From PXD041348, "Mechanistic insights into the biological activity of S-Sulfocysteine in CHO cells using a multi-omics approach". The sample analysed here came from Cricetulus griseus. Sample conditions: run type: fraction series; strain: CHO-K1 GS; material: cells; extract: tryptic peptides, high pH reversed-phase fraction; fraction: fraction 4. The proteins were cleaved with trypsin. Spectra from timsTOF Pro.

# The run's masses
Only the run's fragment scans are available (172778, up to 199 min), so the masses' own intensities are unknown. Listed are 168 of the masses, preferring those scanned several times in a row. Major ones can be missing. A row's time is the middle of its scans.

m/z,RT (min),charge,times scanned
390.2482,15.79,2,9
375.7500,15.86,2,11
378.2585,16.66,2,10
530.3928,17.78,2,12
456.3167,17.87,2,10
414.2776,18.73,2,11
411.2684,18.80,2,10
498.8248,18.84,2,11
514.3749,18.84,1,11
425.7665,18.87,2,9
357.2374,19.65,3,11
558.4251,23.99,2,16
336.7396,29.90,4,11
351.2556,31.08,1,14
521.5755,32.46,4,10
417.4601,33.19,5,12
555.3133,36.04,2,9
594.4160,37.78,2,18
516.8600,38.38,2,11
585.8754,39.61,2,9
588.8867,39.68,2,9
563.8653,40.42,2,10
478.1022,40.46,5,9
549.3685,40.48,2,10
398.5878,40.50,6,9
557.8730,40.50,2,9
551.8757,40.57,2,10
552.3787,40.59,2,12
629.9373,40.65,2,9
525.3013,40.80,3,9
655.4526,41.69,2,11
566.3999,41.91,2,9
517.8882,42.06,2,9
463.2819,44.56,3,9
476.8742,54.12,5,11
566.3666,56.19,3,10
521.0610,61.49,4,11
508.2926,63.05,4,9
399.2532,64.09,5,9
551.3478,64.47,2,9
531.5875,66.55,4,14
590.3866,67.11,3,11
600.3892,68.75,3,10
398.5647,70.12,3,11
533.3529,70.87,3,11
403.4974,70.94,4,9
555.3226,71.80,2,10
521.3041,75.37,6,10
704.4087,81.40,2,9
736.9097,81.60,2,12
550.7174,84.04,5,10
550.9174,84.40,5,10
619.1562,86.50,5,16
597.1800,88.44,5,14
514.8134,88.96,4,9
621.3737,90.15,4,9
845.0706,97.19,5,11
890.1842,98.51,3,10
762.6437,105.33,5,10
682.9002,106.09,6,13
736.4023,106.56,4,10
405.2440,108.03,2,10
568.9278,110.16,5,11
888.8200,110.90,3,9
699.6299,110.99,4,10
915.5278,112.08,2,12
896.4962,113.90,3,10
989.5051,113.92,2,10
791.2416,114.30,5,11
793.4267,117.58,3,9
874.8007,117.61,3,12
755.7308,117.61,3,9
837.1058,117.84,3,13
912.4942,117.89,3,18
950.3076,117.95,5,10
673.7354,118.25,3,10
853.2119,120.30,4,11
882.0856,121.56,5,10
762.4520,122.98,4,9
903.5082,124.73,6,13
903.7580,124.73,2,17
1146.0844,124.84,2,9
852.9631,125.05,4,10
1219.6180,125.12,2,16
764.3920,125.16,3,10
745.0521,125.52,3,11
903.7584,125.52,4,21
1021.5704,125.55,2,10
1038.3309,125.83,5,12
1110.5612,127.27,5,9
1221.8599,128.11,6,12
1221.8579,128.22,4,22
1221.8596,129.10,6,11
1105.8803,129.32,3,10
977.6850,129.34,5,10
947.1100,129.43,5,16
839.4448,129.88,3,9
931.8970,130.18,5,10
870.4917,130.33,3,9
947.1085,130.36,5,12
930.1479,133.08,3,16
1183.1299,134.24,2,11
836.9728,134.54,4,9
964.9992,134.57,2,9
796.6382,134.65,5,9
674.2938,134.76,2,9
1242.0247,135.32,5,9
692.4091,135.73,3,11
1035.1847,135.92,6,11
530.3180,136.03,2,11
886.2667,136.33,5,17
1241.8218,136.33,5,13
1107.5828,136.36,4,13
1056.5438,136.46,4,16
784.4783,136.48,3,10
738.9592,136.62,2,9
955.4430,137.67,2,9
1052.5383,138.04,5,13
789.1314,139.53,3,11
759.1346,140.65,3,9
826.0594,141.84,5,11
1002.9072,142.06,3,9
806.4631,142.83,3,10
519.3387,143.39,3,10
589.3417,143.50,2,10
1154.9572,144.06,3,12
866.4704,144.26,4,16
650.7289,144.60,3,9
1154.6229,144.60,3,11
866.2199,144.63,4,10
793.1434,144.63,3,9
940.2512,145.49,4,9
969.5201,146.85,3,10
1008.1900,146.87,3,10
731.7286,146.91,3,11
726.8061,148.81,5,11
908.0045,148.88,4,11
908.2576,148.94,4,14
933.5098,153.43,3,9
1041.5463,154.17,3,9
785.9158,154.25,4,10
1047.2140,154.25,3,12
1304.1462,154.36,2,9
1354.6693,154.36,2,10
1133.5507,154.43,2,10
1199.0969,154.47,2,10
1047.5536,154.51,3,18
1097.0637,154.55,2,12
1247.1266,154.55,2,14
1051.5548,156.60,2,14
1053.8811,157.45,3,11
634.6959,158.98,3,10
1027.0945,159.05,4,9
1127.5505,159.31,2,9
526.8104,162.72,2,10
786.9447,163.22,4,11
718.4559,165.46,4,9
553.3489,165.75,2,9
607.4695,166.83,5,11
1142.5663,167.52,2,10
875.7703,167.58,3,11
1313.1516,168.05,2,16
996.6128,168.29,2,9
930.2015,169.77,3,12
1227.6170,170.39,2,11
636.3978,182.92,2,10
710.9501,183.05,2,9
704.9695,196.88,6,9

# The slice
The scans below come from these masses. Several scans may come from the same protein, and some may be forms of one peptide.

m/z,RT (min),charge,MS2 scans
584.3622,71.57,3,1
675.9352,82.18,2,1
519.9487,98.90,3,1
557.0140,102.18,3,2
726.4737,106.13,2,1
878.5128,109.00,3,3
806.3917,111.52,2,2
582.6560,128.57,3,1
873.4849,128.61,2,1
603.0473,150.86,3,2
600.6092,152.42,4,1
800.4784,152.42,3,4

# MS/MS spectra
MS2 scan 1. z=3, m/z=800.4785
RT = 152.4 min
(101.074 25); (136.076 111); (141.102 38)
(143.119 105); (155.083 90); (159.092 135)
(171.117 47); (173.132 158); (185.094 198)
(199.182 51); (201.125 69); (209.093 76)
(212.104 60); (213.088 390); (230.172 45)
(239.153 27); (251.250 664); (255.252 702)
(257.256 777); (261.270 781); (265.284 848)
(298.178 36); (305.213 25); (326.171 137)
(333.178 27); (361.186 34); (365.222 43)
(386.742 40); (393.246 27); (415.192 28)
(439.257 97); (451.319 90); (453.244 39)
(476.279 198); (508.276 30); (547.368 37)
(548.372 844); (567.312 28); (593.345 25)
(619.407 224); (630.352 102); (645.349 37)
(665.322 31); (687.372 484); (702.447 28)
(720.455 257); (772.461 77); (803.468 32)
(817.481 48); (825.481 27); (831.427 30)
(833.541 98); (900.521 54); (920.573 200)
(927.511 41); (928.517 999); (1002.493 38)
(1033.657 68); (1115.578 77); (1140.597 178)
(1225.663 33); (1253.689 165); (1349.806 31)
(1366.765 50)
Peak annotations: y1+ 451.319; y2+ 548.372; y3+ 619.407; y4+ 720.455; y5+ 833.541; y6+ 920.573; y7+ 1033.657; b2+ 476.279; b4+ 630.352; b5+ 687.372; b7+ 928.517; b9+ 1140.597; b10+ 1253.689; b11+ 1366.765; y4-H2O+ 702.447; a7+ 900.521; internal PGG 212.104; internal PDL 326.171; internal PDLL 439.257; internal PGGIQ 453.244; cleaved tag 305.213
Interpretation: [TMTpro]-GNPGGIQPDLLISLTAPK[TMTpro]
Conf.: 0.99
From: NAD(P)H-hydrate epimerase (Naxe, A0A8C2MZF4)

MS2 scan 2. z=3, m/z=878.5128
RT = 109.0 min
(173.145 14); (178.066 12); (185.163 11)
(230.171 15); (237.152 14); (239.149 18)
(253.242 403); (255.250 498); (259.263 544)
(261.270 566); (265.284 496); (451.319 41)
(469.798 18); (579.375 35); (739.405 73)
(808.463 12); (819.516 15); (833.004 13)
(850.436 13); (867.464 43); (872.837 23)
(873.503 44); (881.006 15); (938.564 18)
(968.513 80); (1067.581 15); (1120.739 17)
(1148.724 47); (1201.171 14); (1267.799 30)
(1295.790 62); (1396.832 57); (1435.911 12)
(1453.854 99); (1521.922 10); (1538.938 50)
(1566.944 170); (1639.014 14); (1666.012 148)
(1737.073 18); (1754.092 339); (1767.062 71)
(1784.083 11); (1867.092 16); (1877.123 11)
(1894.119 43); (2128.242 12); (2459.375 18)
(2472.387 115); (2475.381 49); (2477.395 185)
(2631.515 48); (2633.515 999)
Peak annotations: y1+ 451.319; y2+ 579.375; y3+ 739.405; y4+ 867.464; y5+ 968.513; y6+ 1067.581; y13+ 2128.242; b3++ 469.798; b5+ 1148.724; b6+ 1295.790; b7+ 1396.832; b8+ 1453.854; b9+ 1566.944; b10+ 1666.012; b11+ 1767.062; y4-NH3+ 850.436; b12-H2O+ 1877.123; a6+ 1267.799; precursor-NH3+++ 872.837; precursor+ 2633.515
Interpretation: [TMTpro]-SNK[TMTpro]PLFTGLVTQC[Carbamidomethyl]QK[TMTpro]
Conf.: 0.99
From: NAD(P)H-hydrate epimerase (Naxe, A0A8C2MZF4)

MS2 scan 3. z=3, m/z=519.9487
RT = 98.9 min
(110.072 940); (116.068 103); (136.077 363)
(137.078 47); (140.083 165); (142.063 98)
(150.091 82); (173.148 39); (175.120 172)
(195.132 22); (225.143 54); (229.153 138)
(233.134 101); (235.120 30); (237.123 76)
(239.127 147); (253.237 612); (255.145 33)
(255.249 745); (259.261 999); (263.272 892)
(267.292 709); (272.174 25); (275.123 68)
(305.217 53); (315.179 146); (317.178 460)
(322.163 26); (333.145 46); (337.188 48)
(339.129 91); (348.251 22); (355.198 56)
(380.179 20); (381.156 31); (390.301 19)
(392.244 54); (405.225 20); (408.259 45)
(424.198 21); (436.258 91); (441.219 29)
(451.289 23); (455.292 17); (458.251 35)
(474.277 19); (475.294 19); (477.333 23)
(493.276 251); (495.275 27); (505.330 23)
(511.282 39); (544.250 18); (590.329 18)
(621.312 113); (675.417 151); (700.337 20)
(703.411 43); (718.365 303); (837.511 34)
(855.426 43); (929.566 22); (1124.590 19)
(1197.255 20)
Peak annotations: y1+ 175.120; y2+ 272.174; y3+ 458.251; y4+ 621.312; y5+ 718.365; y6+ 855.426; b1+ 436.258; b2+ 493.276; b3+ 590.329; b4+ 703.411; y2-NH3+ 255.145; y3-NH3+ 441.219; a1+ 408.259; a4+ 675.417; internal GPLH 405.225; imm(H) 110.072; imm(Y) 136.077; cleaved tag 305.217
Interpretation: [TMTpro]-MGPLHPYWPR
Conf.: 0.99
From: 3-beta-hydroxysteroid-Delta(8), Delta(7)-isomerase (Ebp, G3HNE2)

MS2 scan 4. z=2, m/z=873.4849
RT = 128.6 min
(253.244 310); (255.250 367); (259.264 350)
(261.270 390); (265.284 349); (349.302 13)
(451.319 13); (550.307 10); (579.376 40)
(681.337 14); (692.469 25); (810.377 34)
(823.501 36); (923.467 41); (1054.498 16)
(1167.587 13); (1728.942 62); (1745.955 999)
Peak annotations: y1+ 451.319; y2+ 579.376; y3+ 692.469; y4+ 823.501; b3+ 681.337; b4+ 810.377; b5+ 923.467; b6+ 1054.498; b7+ 1167.587; precursor+ 1745.955
Interpretation: [TMTpro]-NMMEIMIQK[TMTpro]
Conf.: 0.90
From: Nuclear factor NF-kappa-B p100 subunit (Nfkb2, A0A9J7JKN4)

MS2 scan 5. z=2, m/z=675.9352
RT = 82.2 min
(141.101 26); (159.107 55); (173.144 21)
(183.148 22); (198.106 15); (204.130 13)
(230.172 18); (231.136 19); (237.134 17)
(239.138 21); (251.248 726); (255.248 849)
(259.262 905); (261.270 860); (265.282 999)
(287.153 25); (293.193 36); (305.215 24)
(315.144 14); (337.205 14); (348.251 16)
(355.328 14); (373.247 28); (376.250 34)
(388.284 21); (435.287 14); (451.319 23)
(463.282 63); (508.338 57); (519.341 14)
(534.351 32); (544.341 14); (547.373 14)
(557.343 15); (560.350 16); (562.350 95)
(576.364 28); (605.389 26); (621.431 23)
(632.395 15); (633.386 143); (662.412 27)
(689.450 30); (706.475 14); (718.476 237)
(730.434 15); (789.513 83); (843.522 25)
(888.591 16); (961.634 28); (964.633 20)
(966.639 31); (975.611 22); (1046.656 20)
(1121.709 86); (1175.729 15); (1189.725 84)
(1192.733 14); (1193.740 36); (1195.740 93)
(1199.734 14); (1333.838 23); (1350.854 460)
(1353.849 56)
Peak annotations: y1+ 451.319; y2+ 508.338; y4+ 718.476; y5+ 789.513; y7+ 975.611; b1+ 376.250; b2+ 463.282; b3+ 562.350; b4+ 633.386; b5+ 730.434; b6+ 843.522; b3-H2O+ 544.341; a2+ 435.287; a3+ 534.351; a4+ 605.389; precursor+ 1350.854; cleaved tag 305.215
Interpretation: [TMTpro]-ASVAPLGK[TMTpro]
Conf.: 0.90
From: 3-beta-hydroxysteroid-Delta(8), Delta(7)-isomerase (Ebp, G3HNE2)

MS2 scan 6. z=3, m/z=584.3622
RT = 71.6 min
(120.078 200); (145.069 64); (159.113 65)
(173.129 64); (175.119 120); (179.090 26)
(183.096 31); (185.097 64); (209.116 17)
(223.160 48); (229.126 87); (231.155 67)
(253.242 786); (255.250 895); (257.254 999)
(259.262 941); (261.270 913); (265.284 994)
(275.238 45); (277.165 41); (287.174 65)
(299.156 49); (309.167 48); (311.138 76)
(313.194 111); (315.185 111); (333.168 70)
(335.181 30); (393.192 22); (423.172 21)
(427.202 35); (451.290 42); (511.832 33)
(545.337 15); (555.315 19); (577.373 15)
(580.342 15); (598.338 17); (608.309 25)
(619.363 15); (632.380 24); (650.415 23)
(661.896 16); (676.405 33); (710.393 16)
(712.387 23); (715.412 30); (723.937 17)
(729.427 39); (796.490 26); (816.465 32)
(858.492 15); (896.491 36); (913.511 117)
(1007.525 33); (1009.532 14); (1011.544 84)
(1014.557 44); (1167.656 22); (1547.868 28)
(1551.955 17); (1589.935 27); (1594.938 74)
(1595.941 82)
Peak annotations: y1+ 175.119; y5+ 545.337; y6+ 632.380; y7+ 729.427; y8+ 816.465; y9+ 913.511; y10+ 1014.557; b4++ 511.832; y7-NH3+ 712.387; y9-NH3+ 896.491; b9-NH3++ 723.937
Interpretation: [TMTpro]-K[TMTpro]TPSPSGSLLR
Conf.: 0.90
From: Nuclear factor NF-kappa-B p100 subunit (Nfkb2, A0A9J7JKN4)

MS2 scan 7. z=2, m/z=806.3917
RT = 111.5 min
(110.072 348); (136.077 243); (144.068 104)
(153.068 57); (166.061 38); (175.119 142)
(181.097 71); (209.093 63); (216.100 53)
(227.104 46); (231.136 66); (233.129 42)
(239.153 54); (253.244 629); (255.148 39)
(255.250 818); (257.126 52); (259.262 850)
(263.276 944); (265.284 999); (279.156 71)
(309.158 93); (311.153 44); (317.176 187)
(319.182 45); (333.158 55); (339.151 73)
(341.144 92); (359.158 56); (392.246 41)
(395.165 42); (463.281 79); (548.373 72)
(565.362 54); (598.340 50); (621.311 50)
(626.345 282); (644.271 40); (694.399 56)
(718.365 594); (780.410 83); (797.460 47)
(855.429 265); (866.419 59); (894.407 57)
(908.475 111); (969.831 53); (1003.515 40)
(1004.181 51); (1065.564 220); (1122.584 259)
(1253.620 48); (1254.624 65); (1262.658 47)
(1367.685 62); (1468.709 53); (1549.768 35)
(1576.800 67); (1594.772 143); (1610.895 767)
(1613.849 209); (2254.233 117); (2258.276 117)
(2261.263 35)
Compared with scan 3, the neutral mass is about 53.94 Da heavier. Shared peaks include scan 3's y1+, y4+, y5+ and y6+. Shifted by that mass: scan 3's b3+ to 644.271 (b6+ here).
Peak annotations: y1+ 175.119; y4+ 621.311; y5+ 718.365; y6+ 855.429; y8+ 1065.564; y9+ 1122.584; y10+ 1253.620; y11+ 1367.685; y12+ 1468.709; b1+ 144.068; b3+ 359.158; b6+ 644.271; b8+ 894.407; y2-NH3+ 255.148; b2-H2O+ 227.104; b3-H2O+ 341.144; a8+ 866.419; imm(H) 110.072; imm(Y) 136.077; y10+ iso1 1254.624
Interpretation: [Acetyl]-TTNMGPLHPYWPR
Conf.: 0.99
From: 3-beta-hydroxysteroid-Delta(8), Delta(7)-isomerase (Ebp, G3HNE2)

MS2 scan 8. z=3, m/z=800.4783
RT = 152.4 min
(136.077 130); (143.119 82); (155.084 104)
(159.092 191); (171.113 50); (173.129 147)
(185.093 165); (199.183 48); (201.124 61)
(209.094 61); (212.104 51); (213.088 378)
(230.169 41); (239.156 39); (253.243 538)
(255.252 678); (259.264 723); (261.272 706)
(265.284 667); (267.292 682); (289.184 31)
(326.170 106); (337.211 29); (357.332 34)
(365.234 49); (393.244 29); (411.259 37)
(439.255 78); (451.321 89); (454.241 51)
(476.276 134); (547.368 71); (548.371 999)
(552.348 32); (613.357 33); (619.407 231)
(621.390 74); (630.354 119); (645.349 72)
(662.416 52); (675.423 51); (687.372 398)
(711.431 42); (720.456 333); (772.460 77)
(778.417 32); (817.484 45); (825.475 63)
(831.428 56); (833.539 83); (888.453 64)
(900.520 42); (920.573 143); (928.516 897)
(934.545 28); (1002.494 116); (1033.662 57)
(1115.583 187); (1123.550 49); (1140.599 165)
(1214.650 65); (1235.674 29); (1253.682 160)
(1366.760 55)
The same precursor as scan 1 and at about the same time. Recurring here: that scan's b11+, y1+, y2+, y3+, y4+, y5+, y6+ and y7+.
Peak annotations: y1+ 451.321; y2+ 548.371; y3+ 619.407; y4+ 720.456; y5+ 833.539; y6+ 920.573; y7+ 1033.662; b2+ 476.276; b4+ 630.354; b5+ 687.372; b7+ 928.516; b9+ 1140.599; b10+ 1253.682; b11+ 1366.760; b10-H2O+ 1235.674; a7+ 900.520; internal PGG 212.104; internal PDL 326.170; internal PDLL 439.255
Interpretation: [TMTpro]-GNPGGIQPDLLISLTAPK[TMTpro]
Conf.: 0.99
From: NAD(P)H-hydrate epimerase (Naxe, A0A8C2MZF4)

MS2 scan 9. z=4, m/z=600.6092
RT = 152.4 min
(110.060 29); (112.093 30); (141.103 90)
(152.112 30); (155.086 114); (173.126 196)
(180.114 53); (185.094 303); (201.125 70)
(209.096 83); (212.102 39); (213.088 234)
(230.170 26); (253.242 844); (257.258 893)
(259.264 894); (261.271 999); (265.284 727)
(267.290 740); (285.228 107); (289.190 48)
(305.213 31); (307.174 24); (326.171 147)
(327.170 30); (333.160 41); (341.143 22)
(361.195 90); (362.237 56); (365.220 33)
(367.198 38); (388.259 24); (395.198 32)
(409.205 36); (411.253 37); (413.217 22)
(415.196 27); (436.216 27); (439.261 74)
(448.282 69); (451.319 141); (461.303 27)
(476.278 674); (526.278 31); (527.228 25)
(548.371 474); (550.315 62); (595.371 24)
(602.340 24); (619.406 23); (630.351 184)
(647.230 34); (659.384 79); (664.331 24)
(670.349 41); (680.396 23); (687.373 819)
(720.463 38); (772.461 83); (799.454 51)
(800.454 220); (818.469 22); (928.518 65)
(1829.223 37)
The same neutral mass as scan 8, at another charge and at about the same time. Recurring here: scan 8's b2+, b4+, b5+, b7+, y1+, y2+, y3+ and y4+.
Peak annotations: y1+ 451.319; y2+ 548.371; y3+ 619.406; y4+ 720.463; b1+ 362.237; b2+ 476.278; b4+ 630.351; b5+ 687.373; b6+ 800.454; b7+ 928.518; b5-NH3+ 670.349; a2+ 448.282; a6+ 772.461; internal PGG 212.102; internal PDL 326.171; internal QPD 341.143; cleaved tag 305.213
Interpretation: [TMTpro]-GNPGGIQPDLLISLTAPK[TMTpro]
Conf.: 0.99
From: NAD(P)H-hydrate epimerase (Naxe, A0A8C2MZF4)

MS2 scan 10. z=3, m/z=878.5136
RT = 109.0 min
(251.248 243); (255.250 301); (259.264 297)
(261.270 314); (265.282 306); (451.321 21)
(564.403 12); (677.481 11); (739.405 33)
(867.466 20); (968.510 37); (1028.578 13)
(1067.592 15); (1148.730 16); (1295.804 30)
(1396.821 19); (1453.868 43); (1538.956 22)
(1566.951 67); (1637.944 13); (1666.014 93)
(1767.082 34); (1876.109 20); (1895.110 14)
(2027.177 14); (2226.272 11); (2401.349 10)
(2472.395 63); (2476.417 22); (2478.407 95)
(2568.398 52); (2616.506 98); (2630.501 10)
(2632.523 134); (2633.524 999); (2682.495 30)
Same precursor as scan 2 and at about the same time. The peaks in common include that scan's b9+, b10+, b11+, y1+, y3+, y4+, y5+ and y6+.
Peak annotations: y1+ 451.321; y3+ 739.405; y4+ 867.466; y5+ 968.510; y6+ 1067.592; b5+ 1148.730; b6+ 1295.804; b7+ 1396.821; b8+ 1453.868; b9+ 1566.951; b10+ 1666.014; b11+ 1767.082; b12+ 1895.110; a9+ 1538.956; precursor+ 2633.524
Interpretation: [TMTpro]-SNK[TMTpro]PLFTGLVTQC[Carbamidomethyl]QK[TMTpro]
Conf.: 0.90
From: NAD(P)H-hydrate epimerase (Naxe, A0A8C2MZF4)

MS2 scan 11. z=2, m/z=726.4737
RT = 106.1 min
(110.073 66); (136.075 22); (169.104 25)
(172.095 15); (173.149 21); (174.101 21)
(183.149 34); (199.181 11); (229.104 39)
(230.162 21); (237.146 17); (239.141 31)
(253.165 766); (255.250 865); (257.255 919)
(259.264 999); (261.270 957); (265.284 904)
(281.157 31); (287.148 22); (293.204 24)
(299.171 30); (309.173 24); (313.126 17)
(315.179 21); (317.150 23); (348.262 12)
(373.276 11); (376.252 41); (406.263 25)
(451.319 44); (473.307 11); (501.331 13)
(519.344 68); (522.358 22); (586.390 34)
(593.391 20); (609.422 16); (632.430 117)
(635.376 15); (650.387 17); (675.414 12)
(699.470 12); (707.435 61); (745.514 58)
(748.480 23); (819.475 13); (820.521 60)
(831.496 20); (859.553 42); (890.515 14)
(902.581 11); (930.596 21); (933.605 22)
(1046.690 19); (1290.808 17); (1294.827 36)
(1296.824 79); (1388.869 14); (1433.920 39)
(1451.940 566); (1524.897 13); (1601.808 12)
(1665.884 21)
Peak annotations: y1+ 451.319; y2+ 522.358; y3+ 593.391; y4+ 707.435; y5+ 820.521; y6+ 933.605; y7+ 1046.690; b1+ 406.263; b2+ 519.344; b3+ 632.430; b4+ 745.514; b5+ 859.553; b6+ 930.596; b2-H2O+ 501.331; precursor+ 1451.940
Interpretation: [TMTpro]-TLLLNAAK[TMTpro]
Conf.: 0.90
From: Nuclear factor NF-kappa-B p100 subunit (Nfkb2, A0A9J7JKN4)

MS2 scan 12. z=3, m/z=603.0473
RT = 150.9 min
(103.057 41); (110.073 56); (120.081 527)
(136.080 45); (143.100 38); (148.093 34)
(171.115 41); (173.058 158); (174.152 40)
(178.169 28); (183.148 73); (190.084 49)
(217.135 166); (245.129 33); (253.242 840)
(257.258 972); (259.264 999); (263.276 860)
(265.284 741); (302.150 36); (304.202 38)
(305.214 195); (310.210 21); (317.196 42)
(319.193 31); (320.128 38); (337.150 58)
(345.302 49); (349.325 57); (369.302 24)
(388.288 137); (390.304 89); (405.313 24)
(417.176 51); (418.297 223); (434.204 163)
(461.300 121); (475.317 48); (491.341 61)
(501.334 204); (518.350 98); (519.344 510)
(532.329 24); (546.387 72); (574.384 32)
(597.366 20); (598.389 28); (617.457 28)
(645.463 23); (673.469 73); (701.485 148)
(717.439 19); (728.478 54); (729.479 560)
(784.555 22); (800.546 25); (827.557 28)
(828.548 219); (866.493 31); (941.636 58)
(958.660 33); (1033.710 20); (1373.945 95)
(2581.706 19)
Peak annotations: -
Interpretation: unknown

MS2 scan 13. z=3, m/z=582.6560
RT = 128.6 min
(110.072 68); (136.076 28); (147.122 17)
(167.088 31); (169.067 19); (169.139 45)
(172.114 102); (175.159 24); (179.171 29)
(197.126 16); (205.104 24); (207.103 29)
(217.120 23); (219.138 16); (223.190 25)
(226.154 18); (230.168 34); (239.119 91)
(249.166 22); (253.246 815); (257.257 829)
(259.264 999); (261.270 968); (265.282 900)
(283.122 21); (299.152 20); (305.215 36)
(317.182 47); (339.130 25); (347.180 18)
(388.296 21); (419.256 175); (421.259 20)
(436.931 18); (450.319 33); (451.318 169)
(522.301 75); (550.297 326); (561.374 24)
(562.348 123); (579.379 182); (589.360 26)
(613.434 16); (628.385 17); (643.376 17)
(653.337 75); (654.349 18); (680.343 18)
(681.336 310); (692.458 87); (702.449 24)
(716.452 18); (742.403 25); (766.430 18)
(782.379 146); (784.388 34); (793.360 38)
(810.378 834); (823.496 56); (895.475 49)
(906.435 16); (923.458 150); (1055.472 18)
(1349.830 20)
The same neutral mass as scan 4, in a different charge state and at about the same time. The peaks in common include that scan's b3+, b4+, b5+, y1+, y2+, y3+ and y4+.
Peak annotations: y1+ 451.318; y2+ 579.379; y3+ 692.458; y4+ 823.496; b1+ 419.256; b2+ 550.297; b3+ 681.336; b4+ 810.378; b5+ 923.458; y2-NH3+ 562.348; b4-NH3+ 793.360; b5-NH3+ 906.435; a2+ 522.301; a3+ 653.337; a4+ 782.379; cleaved tag 305.215
Interpretation: [TMTpro]-NMMEIMIQK[TMTpro]
Conf.: 0.99
From: Nuclear factor NF-kappa-B p100 subunit (Nfkb2, A0A9J7JKN4)

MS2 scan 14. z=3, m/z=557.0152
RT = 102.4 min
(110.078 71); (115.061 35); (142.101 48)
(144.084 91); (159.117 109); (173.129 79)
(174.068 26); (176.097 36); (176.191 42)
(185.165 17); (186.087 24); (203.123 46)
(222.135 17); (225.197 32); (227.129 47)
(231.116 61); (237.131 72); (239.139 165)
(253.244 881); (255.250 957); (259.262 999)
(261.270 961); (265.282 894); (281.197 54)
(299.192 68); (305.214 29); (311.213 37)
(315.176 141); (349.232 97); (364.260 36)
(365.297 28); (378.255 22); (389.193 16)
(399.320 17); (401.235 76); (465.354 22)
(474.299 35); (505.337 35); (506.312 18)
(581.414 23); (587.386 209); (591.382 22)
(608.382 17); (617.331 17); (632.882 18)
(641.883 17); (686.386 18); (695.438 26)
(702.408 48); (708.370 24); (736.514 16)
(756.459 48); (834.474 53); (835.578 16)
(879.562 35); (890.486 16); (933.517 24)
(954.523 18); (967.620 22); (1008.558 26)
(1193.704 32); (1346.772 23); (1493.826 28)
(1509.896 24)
Peak annotations: y4+ 474.299; y5+ 587.386; y6+ 702.408; b3+ 967.620; b6++ 641.883; b6-H2O++ 632.882; cleaved tag 305.214
Interpretation: [TMTpro]-K[TMTpro]VMDLSIVR
Conf.: 0.90
From: Nuclear factor NF-kappa-B p100 subunit (Nfkb2, A0A9J7JKN4)

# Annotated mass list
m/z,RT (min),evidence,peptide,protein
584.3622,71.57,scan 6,[TMTpro]-K[TMTpro]TPSPSGSLLR,Nfkb2
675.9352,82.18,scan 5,[TMTpro]-ASVAPLGK[TMTpro],Ebp
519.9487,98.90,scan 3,[TMTpro]-MGPLHPYWPR,Ebp
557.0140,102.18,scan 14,[TMTpro]-K[TMTpro]VMDLSIVR,Nfkb2
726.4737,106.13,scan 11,[TMTpro]-TLLLNAAK[TMTpro],Nfkb2
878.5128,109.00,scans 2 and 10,[TMTpro]-SNK[TMTpro]PLFTGLVTQC[Carbamidomethyl]QK[TMTpro],Naxe
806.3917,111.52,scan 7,[Acetyl]-TTNMGPLHPYWPR,Ebp
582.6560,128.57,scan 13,[TMTpro]-NMMEIMIQK[TMTpro],Nfkb2
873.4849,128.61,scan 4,[TMTpro]-NMMEIMIQK[TMTpro],Nfkb2
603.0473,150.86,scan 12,unknown,-
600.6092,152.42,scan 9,[TMTpro]-GNPGGIQPDLLISLTAPK[TMTpro],Naxe
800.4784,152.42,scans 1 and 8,[TMTpro]-GNPGGIQPDLLISLTAPK[TMTpro],Naxe

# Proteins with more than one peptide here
- Scans 1, 2, 8, 9 and 10: 2 peptides of NAD(P)H-hydrate epimerase (Naxe, A0A8C2MZF4). These scans cover residues 140-154 and 222-239 of its 282 residues.
- Scans 3, 5 and 7: 3 peptides of 3-beta-hydroxysteroid-Delta(8), Delta(7)-isomerase (Ebp, G3HNE2). These scans cover residues 2-14 and 53-60 of its 230 residues.
- Scans 4, 6, 11, 13 and 14: 4 peptides of Nuclear factor NF-kappa-B p100 subunit (Nfkb2, A0A9J7JKN4). These scans cover residues 145-153, 183-191, 746-753 and 811-821 of its 902 residues.